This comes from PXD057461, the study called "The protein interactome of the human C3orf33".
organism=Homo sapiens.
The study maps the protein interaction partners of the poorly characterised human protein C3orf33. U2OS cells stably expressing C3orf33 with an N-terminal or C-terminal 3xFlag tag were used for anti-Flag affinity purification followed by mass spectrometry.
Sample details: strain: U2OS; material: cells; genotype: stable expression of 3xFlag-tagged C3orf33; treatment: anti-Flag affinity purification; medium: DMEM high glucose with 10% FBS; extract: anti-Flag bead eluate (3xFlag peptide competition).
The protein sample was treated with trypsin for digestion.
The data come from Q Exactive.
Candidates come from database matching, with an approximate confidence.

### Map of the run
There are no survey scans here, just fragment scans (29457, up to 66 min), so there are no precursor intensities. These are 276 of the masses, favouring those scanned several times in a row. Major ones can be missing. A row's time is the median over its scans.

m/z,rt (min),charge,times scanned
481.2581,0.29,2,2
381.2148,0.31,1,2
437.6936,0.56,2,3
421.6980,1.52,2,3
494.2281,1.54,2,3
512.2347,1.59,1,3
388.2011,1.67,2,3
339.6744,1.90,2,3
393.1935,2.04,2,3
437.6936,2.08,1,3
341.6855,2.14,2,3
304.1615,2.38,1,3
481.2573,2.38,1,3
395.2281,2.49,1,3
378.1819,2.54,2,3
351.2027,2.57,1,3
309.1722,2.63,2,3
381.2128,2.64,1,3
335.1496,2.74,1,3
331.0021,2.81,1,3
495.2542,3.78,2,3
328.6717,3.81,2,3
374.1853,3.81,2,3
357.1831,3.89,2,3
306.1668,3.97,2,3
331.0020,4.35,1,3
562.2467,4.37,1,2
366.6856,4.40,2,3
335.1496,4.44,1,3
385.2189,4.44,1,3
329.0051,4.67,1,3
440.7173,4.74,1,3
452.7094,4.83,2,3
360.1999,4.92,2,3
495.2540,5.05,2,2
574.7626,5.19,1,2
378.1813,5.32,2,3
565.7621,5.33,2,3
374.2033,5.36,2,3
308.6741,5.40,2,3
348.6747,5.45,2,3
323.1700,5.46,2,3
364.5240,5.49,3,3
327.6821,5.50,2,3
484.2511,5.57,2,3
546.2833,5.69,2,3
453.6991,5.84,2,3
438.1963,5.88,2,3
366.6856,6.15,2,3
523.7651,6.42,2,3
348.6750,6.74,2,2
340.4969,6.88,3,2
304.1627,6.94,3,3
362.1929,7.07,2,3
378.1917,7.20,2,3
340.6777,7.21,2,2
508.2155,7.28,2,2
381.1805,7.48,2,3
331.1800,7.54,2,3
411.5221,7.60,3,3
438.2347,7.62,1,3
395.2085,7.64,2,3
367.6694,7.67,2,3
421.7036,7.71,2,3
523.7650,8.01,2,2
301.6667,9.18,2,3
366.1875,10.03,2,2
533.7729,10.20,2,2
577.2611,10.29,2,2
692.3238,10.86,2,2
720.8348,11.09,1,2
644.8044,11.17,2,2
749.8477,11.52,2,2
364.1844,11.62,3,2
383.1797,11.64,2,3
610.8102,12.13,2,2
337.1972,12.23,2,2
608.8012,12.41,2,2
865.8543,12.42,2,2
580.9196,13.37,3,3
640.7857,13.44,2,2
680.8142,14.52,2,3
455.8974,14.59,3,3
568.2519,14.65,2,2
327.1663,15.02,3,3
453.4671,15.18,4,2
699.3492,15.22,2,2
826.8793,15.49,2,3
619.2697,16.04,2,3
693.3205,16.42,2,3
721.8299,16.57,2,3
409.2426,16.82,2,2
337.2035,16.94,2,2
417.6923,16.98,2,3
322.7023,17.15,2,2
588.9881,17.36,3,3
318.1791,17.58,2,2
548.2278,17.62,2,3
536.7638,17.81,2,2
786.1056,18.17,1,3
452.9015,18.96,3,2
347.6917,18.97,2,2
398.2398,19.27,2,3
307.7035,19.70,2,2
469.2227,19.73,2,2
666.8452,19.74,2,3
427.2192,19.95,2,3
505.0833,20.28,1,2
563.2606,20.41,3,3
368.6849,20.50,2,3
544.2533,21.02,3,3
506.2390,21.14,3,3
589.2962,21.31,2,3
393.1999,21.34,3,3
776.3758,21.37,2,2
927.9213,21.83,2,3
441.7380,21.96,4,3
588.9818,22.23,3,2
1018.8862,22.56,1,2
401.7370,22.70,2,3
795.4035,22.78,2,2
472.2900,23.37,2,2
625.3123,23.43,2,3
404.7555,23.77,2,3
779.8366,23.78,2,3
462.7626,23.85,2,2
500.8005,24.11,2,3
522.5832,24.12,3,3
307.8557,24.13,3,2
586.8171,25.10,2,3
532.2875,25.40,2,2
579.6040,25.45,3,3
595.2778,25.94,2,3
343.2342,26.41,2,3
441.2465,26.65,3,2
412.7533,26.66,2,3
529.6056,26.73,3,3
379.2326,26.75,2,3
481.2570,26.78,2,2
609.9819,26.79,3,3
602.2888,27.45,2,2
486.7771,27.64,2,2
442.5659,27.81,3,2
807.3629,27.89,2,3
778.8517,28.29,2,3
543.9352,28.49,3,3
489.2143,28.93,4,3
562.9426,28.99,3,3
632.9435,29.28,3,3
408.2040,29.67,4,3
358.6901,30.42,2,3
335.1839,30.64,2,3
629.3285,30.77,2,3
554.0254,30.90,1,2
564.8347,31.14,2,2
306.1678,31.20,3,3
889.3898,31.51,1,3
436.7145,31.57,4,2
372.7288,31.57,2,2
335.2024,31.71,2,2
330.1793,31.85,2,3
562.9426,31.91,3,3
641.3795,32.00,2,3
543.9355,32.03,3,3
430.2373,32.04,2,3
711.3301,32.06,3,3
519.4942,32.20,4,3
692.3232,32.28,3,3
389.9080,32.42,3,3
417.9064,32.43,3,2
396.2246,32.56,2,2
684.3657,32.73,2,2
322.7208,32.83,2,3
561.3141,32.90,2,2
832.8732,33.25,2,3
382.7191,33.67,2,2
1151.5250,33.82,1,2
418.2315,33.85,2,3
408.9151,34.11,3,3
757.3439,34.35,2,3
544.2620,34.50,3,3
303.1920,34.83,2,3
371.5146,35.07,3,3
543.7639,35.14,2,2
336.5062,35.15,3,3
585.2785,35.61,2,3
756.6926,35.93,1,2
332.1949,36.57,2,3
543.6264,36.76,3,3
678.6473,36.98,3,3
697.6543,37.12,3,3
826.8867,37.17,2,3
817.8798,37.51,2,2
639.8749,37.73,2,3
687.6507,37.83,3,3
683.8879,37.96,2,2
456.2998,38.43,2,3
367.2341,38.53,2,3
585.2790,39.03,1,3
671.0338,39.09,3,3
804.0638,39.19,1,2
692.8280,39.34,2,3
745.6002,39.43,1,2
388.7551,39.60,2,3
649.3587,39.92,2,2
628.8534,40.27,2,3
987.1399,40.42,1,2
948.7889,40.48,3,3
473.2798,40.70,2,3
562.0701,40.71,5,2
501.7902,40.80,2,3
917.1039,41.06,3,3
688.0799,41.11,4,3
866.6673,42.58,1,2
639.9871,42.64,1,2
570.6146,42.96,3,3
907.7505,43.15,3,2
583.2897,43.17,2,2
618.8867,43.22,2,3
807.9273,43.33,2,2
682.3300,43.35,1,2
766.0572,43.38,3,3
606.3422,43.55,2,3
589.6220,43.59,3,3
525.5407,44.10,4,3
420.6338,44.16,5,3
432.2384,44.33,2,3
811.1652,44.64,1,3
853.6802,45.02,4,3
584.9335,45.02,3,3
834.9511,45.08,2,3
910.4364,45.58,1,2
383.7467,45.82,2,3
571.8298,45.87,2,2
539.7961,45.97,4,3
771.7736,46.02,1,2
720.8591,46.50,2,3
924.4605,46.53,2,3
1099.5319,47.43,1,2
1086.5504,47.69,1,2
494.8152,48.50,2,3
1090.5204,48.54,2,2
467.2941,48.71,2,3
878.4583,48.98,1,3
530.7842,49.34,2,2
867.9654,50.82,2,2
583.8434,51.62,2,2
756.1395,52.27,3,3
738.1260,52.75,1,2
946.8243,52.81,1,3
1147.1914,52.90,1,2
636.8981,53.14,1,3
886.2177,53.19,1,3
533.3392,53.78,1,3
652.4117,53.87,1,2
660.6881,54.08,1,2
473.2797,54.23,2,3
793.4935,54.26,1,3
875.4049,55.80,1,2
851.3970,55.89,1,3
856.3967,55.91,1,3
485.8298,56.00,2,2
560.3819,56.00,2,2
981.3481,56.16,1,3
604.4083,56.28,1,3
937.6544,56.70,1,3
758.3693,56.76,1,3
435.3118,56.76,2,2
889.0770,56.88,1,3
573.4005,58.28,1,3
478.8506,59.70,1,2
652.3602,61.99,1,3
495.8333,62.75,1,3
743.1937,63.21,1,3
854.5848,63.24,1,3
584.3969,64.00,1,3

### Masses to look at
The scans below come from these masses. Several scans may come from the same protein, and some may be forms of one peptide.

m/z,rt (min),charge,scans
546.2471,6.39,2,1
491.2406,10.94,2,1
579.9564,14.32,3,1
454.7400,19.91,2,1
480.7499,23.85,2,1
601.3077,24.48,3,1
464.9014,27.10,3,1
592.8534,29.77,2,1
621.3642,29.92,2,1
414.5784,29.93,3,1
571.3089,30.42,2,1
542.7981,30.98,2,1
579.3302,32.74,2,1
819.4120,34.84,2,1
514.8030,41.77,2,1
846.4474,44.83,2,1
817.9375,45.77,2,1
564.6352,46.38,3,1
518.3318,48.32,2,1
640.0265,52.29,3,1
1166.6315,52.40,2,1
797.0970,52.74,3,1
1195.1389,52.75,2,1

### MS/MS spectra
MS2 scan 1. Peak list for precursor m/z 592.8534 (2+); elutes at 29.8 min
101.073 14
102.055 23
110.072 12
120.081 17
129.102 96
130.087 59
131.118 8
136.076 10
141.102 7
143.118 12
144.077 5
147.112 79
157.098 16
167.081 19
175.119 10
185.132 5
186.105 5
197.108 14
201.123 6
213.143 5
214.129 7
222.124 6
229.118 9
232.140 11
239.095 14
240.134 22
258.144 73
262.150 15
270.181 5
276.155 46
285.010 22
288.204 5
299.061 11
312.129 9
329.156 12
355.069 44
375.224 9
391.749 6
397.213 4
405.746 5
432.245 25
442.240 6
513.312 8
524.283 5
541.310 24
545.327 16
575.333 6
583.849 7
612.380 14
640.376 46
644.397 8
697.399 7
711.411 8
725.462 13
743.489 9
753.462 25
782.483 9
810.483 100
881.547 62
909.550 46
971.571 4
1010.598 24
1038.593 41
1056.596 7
Best match: GRDIVVLGVEK
ID confidence: 0.99
Ion assignments:
mz,ion
102.055,immonium E
129.102,y1-H2O
130.087,y1-NH3
147.112,y1
157.098,int. GV
201.123,int. DI-CO
214.129,b2
229.118,int. DI
258.144,y2-H2O
262.150,b5-H2O++
270.181,int. VLG
276.155,y2
312.129,b3-NH3
329.156,b3
375.224,y3
405.746,b8++
432.245,y4
442.240,b4
513.312,a5
524.283,b5-NH3
541.310,b5
545.327,y5
583.849,precursor-H2O++
612.380,a6
640.376,b6
644.397,y6
725.462,a7
753.462,b7
782.483,a8
810.483,b8
909.550,b9
971.571,y9
1010.598,a10
1038.593,b10

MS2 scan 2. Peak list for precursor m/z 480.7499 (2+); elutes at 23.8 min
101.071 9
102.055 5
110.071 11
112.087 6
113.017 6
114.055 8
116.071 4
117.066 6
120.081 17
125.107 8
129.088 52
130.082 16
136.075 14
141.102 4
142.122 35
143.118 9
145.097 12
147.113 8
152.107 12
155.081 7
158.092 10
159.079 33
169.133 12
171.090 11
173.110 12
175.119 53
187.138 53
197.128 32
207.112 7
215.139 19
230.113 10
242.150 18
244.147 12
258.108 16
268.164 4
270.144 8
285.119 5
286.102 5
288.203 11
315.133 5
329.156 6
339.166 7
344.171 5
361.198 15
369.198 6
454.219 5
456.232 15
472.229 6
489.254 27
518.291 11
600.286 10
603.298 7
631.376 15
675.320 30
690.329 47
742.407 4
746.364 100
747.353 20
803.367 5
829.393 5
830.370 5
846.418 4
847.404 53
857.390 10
Best match: LTAE[+57.0215]QWR
ID confidence: 0.90
Ion assignments:
mz,ion
101.071,immonium Q
112.087,immonium R-NH3
158.092,y1-NH3
175.119,y1
197.128,b2-H2O
215.139,b2
268.164,b3-H2O
329.156,y4-H2O++
344.171,y2-NH3
361.198,y2
472.229,precursor-NH3++
489.254,y3
675.320,y4
746.364,y5
829.393,y6-H2O
830.370,y6-NH3
847.404,y6

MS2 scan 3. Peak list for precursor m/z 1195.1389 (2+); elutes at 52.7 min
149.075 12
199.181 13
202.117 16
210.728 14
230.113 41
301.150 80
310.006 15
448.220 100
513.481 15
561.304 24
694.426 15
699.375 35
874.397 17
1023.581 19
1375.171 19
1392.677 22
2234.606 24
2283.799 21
Best match: [+57.0215]-TAAFLLPILSQIYSDGPGEALR
ID confidence: 0.40
Ion assignments:
mz,ion
202.117,a2
230.113,b2
301.150,b3
448.220,b4
561.304,b5
699.375,y7
1392.677,y13

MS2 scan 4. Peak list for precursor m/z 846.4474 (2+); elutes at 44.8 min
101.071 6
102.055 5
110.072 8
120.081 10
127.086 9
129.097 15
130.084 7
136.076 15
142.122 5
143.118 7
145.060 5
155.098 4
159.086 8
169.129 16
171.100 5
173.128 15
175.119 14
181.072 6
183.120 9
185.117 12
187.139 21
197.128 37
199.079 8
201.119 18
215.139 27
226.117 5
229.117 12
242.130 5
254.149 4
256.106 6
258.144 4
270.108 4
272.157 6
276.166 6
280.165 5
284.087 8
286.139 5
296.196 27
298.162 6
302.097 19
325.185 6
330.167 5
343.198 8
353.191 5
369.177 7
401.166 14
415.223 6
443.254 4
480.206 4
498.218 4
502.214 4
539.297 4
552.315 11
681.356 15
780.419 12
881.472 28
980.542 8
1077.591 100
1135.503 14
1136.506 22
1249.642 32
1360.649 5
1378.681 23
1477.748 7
Best match: LTVED[+57.0215]PVTVEYITR
ID confidence: 0.90
Ion assignments:
mz,ion
102.055,immonium E
136.076,immonium Y
175.119,y1
197.128,b2-H2O
215.139,b2
229.117,int. VE
270.108,int. D[+57.0215]P
276.166,y2
284.087,int. ED[+57.0215]-H2O
296.196,b3-H2O
302.097,int. ED[+57.0215]
330.167,int. TVE
369.177,int. D[+57.0215]PV
401.166,int. VED[+57.0215]
443.254,b4
498.218,int. VED[+57.0215]P
502.214,int. TVED[+57.0215]
539.297,y9++
552.315,y4
681.356,y5
780.419,y6
881.472,y7
980.542,y8
1077.591,y9
1249.642,y10
1378.681,y11
1477.748,y12

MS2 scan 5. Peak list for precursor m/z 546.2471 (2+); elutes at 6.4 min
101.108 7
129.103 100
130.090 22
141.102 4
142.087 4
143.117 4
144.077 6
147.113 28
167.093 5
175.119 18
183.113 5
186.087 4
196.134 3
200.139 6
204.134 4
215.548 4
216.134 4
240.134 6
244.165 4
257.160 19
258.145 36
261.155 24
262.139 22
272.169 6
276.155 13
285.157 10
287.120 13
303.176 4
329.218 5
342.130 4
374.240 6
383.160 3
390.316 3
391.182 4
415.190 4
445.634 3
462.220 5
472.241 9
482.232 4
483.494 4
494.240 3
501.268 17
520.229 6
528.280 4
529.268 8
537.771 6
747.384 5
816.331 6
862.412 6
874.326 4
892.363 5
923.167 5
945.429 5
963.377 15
Best match: KAEEGDADEK
ID confidence: 0.99
Ion assignments:
mz,ion
101.108,a1
129.103,y1-H2O
147.113,y1
183.113,b2-NH3
200.139,b2
258.145,y2-H2O
276.155,y2
391.182,y3
462.220,y4
816.331,b8
892.363,y8

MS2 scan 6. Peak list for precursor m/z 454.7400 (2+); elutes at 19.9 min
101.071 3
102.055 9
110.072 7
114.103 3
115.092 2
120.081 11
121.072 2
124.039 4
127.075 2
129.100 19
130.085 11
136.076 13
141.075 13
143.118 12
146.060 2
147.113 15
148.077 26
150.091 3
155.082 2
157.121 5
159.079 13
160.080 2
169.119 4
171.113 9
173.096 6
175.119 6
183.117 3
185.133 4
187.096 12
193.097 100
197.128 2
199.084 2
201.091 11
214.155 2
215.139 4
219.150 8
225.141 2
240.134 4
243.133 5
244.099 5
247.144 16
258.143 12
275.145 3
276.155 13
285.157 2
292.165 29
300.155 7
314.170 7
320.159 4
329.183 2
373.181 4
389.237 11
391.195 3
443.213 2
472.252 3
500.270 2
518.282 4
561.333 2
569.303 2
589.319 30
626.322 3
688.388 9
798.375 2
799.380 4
Best match: [+57.0215]-YVAEIEK
ID confidence: 0.90
Ion assignments:
mz,ion
102.055,immonium E
130.085,y1-NH3
136.076,immonium Y
143.118,int. VA-CO
147.113,y1
171.113,int. VA
193.097,a1
215.139,int. EI-CO
243.133,int. EI
258.143,y2-H2O
276.155,y2
292.165,a2
300.155,int. VAE
314.170,int. AEI
320.159,b2
389.237,y3
391.195,b3
443.213,int. AEIE
500.270,y4-H2O
518.282,y4
589.319,y5
688.388,y6

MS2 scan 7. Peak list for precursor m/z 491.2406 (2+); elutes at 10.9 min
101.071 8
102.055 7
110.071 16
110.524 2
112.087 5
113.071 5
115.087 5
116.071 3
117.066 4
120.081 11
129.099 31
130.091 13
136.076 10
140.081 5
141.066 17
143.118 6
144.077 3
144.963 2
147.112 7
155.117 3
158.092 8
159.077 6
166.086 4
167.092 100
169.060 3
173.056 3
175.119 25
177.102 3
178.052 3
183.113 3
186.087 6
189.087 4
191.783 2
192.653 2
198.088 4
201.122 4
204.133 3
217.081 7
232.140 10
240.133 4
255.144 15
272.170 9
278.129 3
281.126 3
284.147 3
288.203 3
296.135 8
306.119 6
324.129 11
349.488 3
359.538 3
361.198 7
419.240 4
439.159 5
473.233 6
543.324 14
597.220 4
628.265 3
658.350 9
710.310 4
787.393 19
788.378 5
Best match: [+57.0215]-HEDSAIPR
ID confidence: 0.65
Also possible: H[+57.0215]EDSAIPR - 0.25
Ion assignments (best match):
mz,ion
102.055,immonium E
110.071,immonium H
112.087,immonium R-NH3
141.066,int. SA-H2O
158.092,y1-NH3
159.077,int. SA
167.092,a1
175.119,y1
255.144,y2-NH3
272.170,y2
296.135,a2
306.119,b2-H2O
324.129,b2
439.159,b3
543.324,y5
597.220,b5
658.350,y6
710.310,b6
787.393,y7

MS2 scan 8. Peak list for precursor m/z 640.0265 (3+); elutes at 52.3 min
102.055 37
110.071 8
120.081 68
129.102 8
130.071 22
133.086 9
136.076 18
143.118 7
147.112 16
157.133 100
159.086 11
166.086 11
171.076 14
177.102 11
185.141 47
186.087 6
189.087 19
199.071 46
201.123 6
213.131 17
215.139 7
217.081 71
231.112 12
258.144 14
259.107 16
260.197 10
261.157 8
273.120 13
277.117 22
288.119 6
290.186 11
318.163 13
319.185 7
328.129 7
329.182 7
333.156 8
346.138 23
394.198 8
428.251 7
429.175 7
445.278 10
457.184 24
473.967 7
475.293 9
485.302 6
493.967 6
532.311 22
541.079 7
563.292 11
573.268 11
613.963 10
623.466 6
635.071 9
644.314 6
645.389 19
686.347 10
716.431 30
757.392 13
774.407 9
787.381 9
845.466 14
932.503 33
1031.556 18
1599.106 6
Best match: AISGLANFLVSEALSNALK
ID confidence: 0.99
Ion assignments:
mz,ion
102.055,immonium E
120.081,immonium F
129.102,y1-H2O
147.112,y1
157.133,a2
258.144,y5-NH3++
260.197,y2
273.120,int. SNA
288.119,int. SEA
329.182,b4
333.156,int. ANF
428.251,y4-NH3
445.278,y4
532.311,y5
645.389,y6
716.431,y7
757.392,b8-NH3
774.407,b8
845.466,y8
932.503,y9
1031.556,y10

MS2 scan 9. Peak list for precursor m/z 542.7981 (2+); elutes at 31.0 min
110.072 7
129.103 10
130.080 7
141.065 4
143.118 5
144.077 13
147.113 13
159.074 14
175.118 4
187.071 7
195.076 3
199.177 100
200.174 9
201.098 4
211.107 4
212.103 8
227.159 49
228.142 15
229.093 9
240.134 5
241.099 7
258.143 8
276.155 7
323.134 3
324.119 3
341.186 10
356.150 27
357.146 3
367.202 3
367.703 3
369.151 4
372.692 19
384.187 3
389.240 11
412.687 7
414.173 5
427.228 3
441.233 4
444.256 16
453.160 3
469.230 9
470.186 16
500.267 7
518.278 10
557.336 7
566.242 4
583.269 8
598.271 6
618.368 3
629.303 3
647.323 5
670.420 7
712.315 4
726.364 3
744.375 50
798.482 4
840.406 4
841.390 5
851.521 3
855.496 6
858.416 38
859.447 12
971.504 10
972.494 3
Best match: ILNPEEIEK
ID confidence: 0.99
Ion assignments:
mz,ion
129.103,y1-H2O
147.113,y1
199.177,a2
212.103,int. NP
258.143,y2-H2O
276.155,y2
372.692,y6++
389.240,y3
469.230,int. PEEI
470.186,int. NPEE
500.267,y4-H2O
518.278,y4
598.271,int. PEEIE
647.323,y5
726.364,y6-H2O
744.375,y6
840.406,y7-H2O
841.390,y7-NH3
858.416,y7
971.504,y8

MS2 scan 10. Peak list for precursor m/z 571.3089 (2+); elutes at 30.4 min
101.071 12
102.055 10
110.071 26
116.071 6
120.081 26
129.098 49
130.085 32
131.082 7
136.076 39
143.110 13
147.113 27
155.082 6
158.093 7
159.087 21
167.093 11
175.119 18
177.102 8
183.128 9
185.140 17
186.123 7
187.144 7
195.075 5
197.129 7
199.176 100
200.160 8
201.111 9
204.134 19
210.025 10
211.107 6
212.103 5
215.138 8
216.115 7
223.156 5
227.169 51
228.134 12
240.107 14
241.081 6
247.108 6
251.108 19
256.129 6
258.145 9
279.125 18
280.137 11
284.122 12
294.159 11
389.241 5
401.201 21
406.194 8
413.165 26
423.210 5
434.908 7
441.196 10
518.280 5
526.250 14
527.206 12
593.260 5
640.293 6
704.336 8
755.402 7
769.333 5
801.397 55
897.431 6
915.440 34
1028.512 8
Against scan 9, the neutral mass is about 57.02 Da heavier. Recurring here: that scan's y1, y3 and y4. Shifted by that mass, divided by the ion's charge: that scan's y5 to 704.336, y6 to 801.397, y6++ to 401.201, y7 to 915.440, y8 to 1028.512.
Best match: ILNPE[+57.0215]EIEK
ID confidence: 0.70
Ion assignments:
mz,ion
102.055,immonium E
130.085,y1-NH3
147.113,y1
258.145,y2-H2O
389.241,y3
401.201,y6++
413.165,int. PE[+57.0215]E
518.280,y4
526.250,int. PE[+57.0215]EI
527.206,int. NPE[+57.0215]E
704.336,y5
801.397,y6
897.431,y7-H2O
915.440,y7
1028.512,y8

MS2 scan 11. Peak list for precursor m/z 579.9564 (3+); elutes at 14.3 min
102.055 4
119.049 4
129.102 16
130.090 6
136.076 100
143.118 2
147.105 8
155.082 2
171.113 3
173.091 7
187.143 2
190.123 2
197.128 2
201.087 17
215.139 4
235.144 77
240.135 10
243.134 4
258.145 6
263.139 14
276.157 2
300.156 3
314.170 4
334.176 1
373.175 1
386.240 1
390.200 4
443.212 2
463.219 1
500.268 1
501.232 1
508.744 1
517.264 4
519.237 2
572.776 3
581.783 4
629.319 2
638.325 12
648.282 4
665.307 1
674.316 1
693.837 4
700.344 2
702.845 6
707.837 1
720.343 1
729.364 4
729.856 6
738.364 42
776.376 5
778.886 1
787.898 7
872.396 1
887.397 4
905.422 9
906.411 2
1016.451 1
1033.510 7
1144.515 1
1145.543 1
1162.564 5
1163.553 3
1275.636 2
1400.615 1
Best match: YVAEIEKEKEENEK
ID confidence: 0.99
Ion assignments:
mz,ion
102.055,immonium E
129.102,y1-H2O
136.076,immonium Y
143.118,int. VA-CO
171.113,int. VA
173.091,int. AE-CO
201.087,int. AE
215.139,int. EI-CO
235.144,a2
243.134,int. EI
258.145,y2-H2O
263.139,b2
276.157,y2
300.156,int. VAE
314.170,int. AEI
334.176,b3
373.175,y3-NH3
386.240,int. KEK
390.200,y3
443.212,int. AEIE
463.219,b4
500.268,int. EIEK
501.232,y4-H2O
508.744,y8-NH3++
517.264,y8++
519.237,y4
572.776,y9-H2O++
581.783,y9++
629.319,y10-H2O++
638.325,y10++
648.282,y5
693.837,y11-H2O++
702.845,y11++
729.364,y12-H2O++
729.856,y12-NH3++
738.364,y12++
776.376,y6
778.886,y13-H2O++
787.898,y13++
905.422,y7
1033.510,y8
1145.543,y9-NH3
1162.564,y9
1275.636,y10

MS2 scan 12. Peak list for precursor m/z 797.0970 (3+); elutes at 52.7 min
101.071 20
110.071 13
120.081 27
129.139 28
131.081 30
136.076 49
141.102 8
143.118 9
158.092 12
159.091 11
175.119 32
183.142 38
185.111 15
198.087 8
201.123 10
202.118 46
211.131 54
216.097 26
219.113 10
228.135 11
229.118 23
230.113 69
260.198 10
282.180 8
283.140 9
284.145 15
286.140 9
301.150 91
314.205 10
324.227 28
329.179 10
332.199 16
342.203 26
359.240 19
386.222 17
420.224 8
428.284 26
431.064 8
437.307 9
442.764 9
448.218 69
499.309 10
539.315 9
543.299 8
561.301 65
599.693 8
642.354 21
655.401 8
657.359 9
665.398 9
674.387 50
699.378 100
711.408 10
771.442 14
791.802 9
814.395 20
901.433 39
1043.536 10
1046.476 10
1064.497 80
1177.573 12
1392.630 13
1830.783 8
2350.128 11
Best match: [+57.0215]-TAAFLLPILSQIYSDGPGEALR
ID confidence: 0.70
Ion assignments:
mz,ion
101.071,immonium Q
120.081,immonium F
131.081,a1
136.076,immonium Y
158.092,y1-NH3
175.119,y1
198.087,int. SQ-H2O
201.123,int. LS
202.118,a2
216.097,int. SQ
219.113,int. AF
230.113,b2
283.140,b3-H2O
301.150,b3
314.205,int. ILS
324.227,int. LLP
329.179,int. LSQ
332.199,int. AFL
359.240,y3
420.224,a4
448.218,b4
539.315,int. PILSQ
561.301,b5
642.354,y6
674.387,b6
699.378,y7
771.442,b7
901.433,y9
1064.497,y10
1177.573,y11

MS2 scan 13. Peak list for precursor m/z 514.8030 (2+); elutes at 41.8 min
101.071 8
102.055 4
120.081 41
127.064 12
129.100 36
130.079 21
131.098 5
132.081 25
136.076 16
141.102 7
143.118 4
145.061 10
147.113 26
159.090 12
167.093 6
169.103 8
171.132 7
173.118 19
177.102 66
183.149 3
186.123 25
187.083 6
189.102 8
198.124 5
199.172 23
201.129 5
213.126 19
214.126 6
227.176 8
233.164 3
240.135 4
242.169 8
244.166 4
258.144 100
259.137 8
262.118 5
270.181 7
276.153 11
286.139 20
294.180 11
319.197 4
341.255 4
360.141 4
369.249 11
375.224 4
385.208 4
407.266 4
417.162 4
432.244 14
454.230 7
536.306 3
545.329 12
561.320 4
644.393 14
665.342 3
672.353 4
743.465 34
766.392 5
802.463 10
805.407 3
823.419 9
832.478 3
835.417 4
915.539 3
Against scan 1, the neutral mass is about 156.10 Da lighter. Recurring here: that scan's y1, y2, y3, y4, y5 and y6. Shifted by that mass: scan 1's b4 to 286.139 (b2 here), b5 to 385.208 (b3 here).
Best match: [+57.0215]-DIVVLGVEK
ID confidence: 0.65
Also possible: D[+57.0215]IVVLGVEK - 0.05
Ion assignments (best match):
mz,ion
102.055,immonium E
129.100,y1-H2O
145.061,a1
147.113,y1
258.144,a2
270.181,int. VLG
276.153,y2
286.139,b2
369.249,int. VVLG
375.224,y3
385.208,b3
432.244,y4
545.329,y5
644.393,y6
743.465,y7

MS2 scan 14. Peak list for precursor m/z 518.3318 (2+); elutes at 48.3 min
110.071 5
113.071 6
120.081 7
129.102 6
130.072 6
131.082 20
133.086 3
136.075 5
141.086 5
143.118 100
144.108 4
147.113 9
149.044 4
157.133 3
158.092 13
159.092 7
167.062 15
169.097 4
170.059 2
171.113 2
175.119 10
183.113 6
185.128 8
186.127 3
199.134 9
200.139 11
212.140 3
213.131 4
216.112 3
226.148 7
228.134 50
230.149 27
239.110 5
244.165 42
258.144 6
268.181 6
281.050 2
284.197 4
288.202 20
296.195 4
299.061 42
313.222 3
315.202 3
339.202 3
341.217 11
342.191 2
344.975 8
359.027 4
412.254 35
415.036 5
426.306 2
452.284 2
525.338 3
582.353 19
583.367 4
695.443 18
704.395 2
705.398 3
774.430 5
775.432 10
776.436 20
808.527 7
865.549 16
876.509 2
Best match: [+57.0215]-LGLLGLPAPK
ID confidence: 0.85
Ion assignments:
mz,ion
129.102,y1-H2O
143.118,a1
147.113,y1
169.097,int. PA
171.113,b1
200.139,a2
228.134,b2
244.165,y2
284.197,int. GLL
313.222,a3
315.202,y3
339.202,int. GLPA
341.217,b3
412.254,y4
525.338,y5
695.443,y7
808.527,y8
865.549,y9

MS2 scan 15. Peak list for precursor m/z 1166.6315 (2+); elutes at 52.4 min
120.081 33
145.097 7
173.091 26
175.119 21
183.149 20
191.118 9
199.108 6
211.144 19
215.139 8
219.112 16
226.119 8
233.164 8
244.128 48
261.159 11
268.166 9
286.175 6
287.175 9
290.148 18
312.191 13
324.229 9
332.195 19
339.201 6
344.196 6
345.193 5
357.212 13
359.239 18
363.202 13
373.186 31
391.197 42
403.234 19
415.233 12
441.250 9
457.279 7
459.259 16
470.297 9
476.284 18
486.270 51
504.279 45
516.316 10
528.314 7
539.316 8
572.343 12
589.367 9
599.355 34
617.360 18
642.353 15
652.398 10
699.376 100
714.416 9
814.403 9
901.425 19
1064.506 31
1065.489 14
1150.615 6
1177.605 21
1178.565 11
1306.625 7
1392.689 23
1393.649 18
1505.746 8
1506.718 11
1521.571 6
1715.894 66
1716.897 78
Best match: TAAFLLPILSQIYSDGPGEALR
ID confidence: 0.99
Ion assignments:
mz,ion
120.081,immonium F
145.097,a2
173.091,b2
175.119,y1
183.149,int. LP-CO
191.118,int. AF-CO
211.144,int. LP
219.112,int. AF
226.119,b3-H2O
233.164,int. FL-CO
244.128,b3
261.159,int. FL
290.148,int. AAF
324.229,int. LLP
332.195,int. AFL
359.239,y3
363.202,a4
373.186,b4-H2O
391.197,b4
403.234,int. AAFL
476.284,a5
486.270,b5-H2O
504.279,b5
539.316,int. PILSQ
589.367,a6
599.355,b6-H2O
617.360,b6
642.353,y6
652.398,int. PILSQI
699.376,y7
714.416,b7
814.403,y8
901.425,y9
1064.506,y10
1392.689,y13
1505.746,y14
1715.894,y16
1716.897,y16 isotope

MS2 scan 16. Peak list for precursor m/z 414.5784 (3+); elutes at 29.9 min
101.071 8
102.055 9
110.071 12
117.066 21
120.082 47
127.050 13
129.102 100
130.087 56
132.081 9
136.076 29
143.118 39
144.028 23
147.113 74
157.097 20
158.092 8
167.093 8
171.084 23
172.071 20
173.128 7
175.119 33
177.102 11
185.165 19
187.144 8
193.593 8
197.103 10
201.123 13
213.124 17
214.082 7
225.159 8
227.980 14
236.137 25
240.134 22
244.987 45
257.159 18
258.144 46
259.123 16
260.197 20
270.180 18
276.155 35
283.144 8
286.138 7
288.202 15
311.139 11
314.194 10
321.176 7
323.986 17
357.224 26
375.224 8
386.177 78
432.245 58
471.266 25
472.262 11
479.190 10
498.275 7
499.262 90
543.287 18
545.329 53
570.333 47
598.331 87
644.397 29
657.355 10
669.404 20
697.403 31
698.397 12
Compared with scan 1, this peptide measures about 57.02 Da heavier. Recurring here: scan 1's y1, y2, y3, y4, y5 and y6. Shifted by that mass: scan 1's b3 to 386.177, b4 to 499.262, b5 to 598.331, b6 to 697.403.
Best match: [+57.0215]-GRDIVVLGVEK
ID confidence: 0.55
Also possible: GRD[+57.0215]IVVLGVEK - 0.15
Ion assignments (best match):
mz,ion
102.055,immonium E
129.102,y1-H2O
130.087,y1-NH3
147.113,y1
157.097,int. GV
193.593,b3++
258.144,y2-H2O
270.180,int. VLG
276.155,y2
286.138,int. GVE
375.224,y3
386.177,b3
432.245,y4
471.266,a4
499.262,b4
545.329,y5
570.333,a5
598.331,b5
644.397,y6
669.404,a6
697.403,b6

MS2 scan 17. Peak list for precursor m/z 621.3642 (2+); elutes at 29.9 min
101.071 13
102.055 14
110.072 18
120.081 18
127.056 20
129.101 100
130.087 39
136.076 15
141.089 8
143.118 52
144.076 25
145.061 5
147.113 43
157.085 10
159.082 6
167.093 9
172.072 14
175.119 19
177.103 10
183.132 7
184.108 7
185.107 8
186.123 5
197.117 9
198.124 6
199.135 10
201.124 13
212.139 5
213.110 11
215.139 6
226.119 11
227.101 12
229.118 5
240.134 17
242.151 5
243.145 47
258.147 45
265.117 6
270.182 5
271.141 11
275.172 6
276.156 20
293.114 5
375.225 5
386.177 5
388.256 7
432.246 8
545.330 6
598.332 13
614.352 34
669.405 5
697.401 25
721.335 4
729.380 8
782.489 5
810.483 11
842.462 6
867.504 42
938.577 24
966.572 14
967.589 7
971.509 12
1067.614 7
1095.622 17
Best match: GRD[+57.0215]IVVLGVEK
ID confidence: 0.35
Also possible: [+57.0215]-GRDIVVLGVEK - 0.20
Ion assignments (best match):
mz,ion
102.055,immonium E
129.101,y1-H2O
130.087,y1-NH3
147.113,y1
258.147,y2-H2O
270.182,int. VLG
276.156,y2
375.225,y3
386.177,b3
432.246,y4
545.330,y5
598.332,b5
669.405,a6
697.401,b6
782.489,a7
810.483,b7
867.504,b8
938.577,a9
966.572,b9
1095.622,b10

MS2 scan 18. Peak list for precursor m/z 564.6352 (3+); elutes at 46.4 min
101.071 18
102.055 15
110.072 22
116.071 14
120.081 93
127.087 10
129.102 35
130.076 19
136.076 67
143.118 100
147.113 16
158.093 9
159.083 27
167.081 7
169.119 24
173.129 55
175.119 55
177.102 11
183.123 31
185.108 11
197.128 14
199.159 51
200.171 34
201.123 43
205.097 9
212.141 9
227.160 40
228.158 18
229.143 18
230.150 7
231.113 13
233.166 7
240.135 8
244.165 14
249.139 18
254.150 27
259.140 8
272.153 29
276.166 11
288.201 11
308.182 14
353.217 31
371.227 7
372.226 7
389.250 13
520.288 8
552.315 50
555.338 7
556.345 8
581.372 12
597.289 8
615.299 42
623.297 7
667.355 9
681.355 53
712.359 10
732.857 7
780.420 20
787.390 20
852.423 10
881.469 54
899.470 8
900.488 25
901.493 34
The same neutral mass as scan 4, in a different charge state, but 2 min later. A modification may sit on another residue here, which would move the fragments between the two sites. Shared peaks include scan 4's y1, y2, y4, y5, y6 and y7.
Best match: [+57.0215]-LTVEDPVTVEYITR
ID confidence: 0.70
Ion assignments:
mz,ion
102.055,immonium E
130.076,y2-NH3++
136.076,immonium Y
143.118,a1
158.093,y1-NH3
173.129,int. TV-CO
175.119,y1
197.128,int. PV
201.123,int. TV
244.165,a2
254.150,b2-H2O
259.140,y2-NH3
276.166,y2
353.217,b3-H2O
371.227,b3
372.226,y3-NH3
389.250,y3
552.315,y4
597.289,b5-H2O
615.299,b5
681.355,y5
712.359,b6
780.420,y6
881.469,y7

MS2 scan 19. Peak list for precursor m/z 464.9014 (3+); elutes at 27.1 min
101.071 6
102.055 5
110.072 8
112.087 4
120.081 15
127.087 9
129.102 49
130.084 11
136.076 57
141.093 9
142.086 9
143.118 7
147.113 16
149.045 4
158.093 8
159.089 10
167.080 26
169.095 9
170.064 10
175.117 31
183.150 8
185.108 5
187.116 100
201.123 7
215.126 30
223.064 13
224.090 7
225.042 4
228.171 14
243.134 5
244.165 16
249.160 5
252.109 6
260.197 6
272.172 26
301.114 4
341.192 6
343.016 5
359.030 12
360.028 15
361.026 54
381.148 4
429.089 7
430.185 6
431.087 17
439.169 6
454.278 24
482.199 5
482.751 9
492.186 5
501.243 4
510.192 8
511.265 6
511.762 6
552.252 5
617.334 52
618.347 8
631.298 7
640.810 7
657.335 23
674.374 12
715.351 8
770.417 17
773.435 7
Best match: IEEGH[+57.0215]IGVYYR
ID confidence: 0.70
Ion assignments:
mz,ion
102.055,immonium E
110.072,immonium H
112.087,immonium R-NH3
136.076,immonium Y
158.093,y1-NH3
175.117,y1
243.134,b2
482.751,y7++
501.243,y3
511.265,y8++
511.762,y8++ isotope
631.298,y10-H2O++
657.335,y5
770.417,y6

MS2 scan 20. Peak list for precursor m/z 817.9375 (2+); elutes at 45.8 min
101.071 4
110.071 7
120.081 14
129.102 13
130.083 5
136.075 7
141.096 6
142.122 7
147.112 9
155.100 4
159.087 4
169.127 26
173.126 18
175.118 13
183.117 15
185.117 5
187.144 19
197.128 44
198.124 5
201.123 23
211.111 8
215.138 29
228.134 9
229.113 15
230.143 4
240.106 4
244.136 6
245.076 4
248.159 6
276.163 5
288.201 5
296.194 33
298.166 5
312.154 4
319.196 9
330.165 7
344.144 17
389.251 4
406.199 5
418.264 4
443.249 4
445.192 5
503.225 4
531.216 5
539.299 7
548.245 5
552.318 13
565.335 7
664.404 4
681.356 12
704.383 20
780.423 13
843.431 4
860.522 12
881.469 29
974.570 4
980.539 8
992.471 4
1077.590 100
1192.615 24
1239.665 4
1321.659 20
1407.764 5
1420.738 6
Compared with scan 4, this peptide measures about 57.02 Da lighter. Shared peaks include scan 4's y2, y4, y5, y6, y7, y8, y9 and y9++. Shifted by that mass: that scan's y10 to 1192.615, y11 to 1321.659, y12 to 1420.738.
Best match: LTVEDPVTVEYITR
ID confidence: 0.99
Ion assignments:
mz,ion
136.075,immonium Y
175.118,y1
187.144,a2
197.128,b2-H2O
201.123,int. TV
215.138,b2
245.076,int. ED
276.163,y2
296.194,b3-H2O
312.154,int. DPV
330.165,int. TVE
344.144,int. VED
389.251,y3
406.199,int. EYI
443.249,b4
445.192,int. TVED
539.299,y9++
552.318,y4
681.356,y5
780.423,y6
881.469,y7
980.539,y8
1077.590,y9
1192.615,y10
1321.659,y11
1420.738,y12

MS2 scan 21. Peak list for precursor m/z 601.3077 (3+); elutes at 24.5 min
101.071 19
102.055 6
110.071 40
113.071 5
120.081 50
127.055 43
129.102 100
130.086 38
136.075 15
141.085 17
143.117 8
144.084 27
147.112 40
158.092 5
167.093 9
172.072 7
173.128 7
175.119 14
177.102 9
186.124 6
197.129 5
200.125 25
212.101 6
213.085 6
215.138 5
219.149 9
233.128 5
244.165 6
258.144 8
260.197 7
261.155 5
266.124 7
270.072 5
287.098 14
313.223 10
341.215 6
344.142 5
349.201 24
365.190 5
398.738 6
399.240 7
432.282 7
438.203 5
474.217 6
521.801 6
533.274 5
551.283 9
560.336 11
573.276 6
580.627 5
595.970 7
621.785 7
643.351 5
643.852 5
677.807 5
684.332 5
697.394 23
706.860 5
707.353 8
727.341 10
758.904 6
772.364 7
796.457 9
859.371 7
Best match: [+57.0215]-NDTKEDVFVHQTAIK
ID confidence: 0.85
Ion assignments:
mz,ion
101.071,immonium Q
102.055,immonium E
110.071,immonium H
120.081,immonium F
129.102,y1-H2O
130.086,y1-NH3
147.112,y1
172.072,b1
260.197,y2
270.072,b2-NH3
287.098,b2
313.223,y3-H2O
344.142,int. EDV
349.201,y6++
365.190,int. VHQ
398.738,y7++
432.282,y4
474.217,int. DTKE
521.801,y9++
560.336,y5
621.785,b10++
643.852,y11++
697.394,y6
727.341,b12-H2O++
796.457,y7
859.371,b7

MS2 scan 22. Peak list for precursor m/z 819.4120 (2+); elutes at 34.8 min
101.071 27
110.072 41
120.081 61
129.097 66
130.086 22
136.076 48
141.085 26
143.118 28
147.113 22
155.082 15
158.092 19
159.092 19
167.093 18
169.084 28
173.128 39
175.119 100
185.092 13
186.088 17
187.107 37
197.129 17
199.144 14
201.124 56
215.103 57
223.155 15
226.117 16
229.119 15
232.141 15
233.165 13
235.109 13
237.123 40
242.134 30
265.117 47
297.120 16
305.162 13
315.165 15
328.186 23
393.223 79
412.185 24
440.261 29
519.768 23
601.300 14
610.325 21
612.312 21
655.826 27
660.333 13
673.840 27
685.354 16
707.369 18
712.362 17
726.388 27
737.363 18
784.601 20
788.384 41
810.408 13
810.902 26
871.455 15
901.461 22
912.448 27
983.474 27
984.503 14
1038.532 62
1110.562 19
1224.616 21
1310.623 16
Best match: DVLSNAHIQNELER
ID confidence: 0.99
Ion assignments:
mz,ion
101.071,immonium Q
110.072,immonium H
158.092,y1-NH3
175.119,y1
187.107,a2
215.103,b2
315.165,int. LSN
328.186,b3
519.768,y8++
612.312,y10++
655.826,y11++
660.333,y5
712.362,y12++
737.363,b7
788.384,y6
810.408,precursor-H2O++
810.902,precursor-NH3++
901.461,y7
1038.532,y8
1310.623,y11

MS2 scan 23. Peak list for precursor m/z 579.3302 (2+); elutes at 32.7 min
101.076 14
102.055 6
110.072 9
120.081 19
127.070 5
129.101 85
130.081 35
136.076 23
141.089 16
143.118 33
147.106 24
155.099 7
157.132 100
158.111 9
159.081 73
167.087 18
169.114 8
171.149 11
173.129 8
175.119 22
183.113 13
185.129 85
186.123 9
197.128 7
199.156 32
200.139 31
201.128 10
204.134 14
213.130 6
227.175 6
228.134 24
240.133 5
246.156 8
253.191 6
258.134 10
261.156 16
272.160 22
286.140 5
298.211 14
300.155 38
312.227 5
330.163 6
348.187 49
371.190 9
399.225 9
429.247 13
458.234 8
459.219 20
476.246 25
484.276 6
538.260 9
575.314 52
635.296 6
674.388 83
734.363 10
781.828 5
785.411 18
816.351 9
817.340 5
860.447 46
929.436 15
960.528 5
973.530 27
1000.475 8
Best match: ALLE[+57.0215]VVQSGGK
ID confidence: 0.90
Ion assignments:
mz,ion
129.101,y1-H2O
157.132,a2
185.129,b2
186.123,y2-H2O
200.139,int. VQ-CO
204.134,y2
227.175,int. LL
228.134,int. VQ
261.156,y3
272.160,int. LE[+57.0215]-CO
286.140,int. E[+57.0215]V
298.211,b3
300.155,int. LE[+57.0215]
348.187,y4
399.225,int. LE[+57.0215]V
458.234,y5-H2O
459.219,y5-NH3
476.246,y5
484.276,b4
575.314,y6
674.388,y7
860.447,y8
973.530,y9

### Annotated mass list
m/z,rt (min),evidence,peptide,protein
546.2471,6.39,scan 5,KAEEGDADEK,HTATSF1
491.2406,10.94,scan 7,[+57.0215]-HEDSAIPR (site uncertain),CDC5L
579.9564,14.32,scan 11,YVAEIEKEKEENEK,PSMA7
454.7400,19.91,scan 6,[+57.0215]-YVAEIEK,PSMA7
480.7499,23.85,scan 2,LTAE[+57.0215]QWR,-
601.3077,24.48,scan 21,[+57.0215]-NDTKEDVFVHQTAIK,YBX1 (or a close relative)
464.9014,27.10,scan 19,IEEGH[+57.0215]IGVYYR (uncertain),"ERLIN2, if the peptide is right"
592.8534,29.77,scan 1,GRDIVVLGVEK,PSMA7
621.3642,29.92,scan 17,GRD[+57.0215]IVVLGVEK (only a guess),"PSMA7, if the peptide is right"
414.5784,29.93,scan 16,[+57.0215]-GRDIVVLGVEK (uncertain),"PSMA7, if the peptide is right"
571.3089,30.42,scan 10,ILNPE[+57.0215]EIEK (uncertain),"PSMA7, if the peptide is right"
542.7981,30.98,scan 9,ILNPEEIEK,PSMA7
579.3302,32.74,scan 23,ALLE[+57.0215]VVQSGGK,PSMA7 (or a close relative)
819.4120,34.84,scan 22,DVLSNAHIQNELER,POLR2A
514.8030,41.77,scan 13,[+57.0215]-DIVVLGVEK (uncertain),"PSMA7, if the peptide is right"
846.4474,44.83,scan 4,LTVED[+57.0215]PVTVEYITR,PSMA7 (or a close relative)
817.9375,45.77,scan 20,LTVEDPVTVEYITR,PSMA7 (or a close relative)
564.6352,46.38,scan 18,[+57.0215]-LTVEDPVTVEYITR (uncertain),"PSMA7 (or a close relative), if the peptide is right"
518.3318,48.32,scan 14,[+57.0215]-LGLLGLPAPK,CDC5L
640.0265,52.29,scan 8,AISGLANFLVSEALSNALK,AKAP11
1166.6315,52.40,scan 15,TAAFLLPILSQIYSDGPGEALR,DDX3X
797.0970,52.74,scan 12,[+57.0215]-TAAFLLPILSQIYSDGPGEALR (uncertain),"DDX3X, if the peptide is right"
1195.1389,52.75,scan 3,[+57.0215]-TAAFLLPILSQIYSDGPGEALR (only a guess),"DDX3X, if the peptide is right"

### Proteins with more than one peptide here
- Scans 1, 4, 6, 9, 11, 20 and 23: 6 peptides of Proteasome subunit alpha type-7 (PSMA7, O14818). These scans cover residues 37-47, 96-109, 194-204 and 219-241 of its 248 residues. 2 of the peptides could also come from a close relative. Scans 10, 13, 16, 17 and 18 may belong here too.
- Scans 7 and 14: 2 peptides of Cell division cycle 5-like protein (CDC5L, Q99459). These scans cover residues 478-487 and 758-765 of its 802 residues.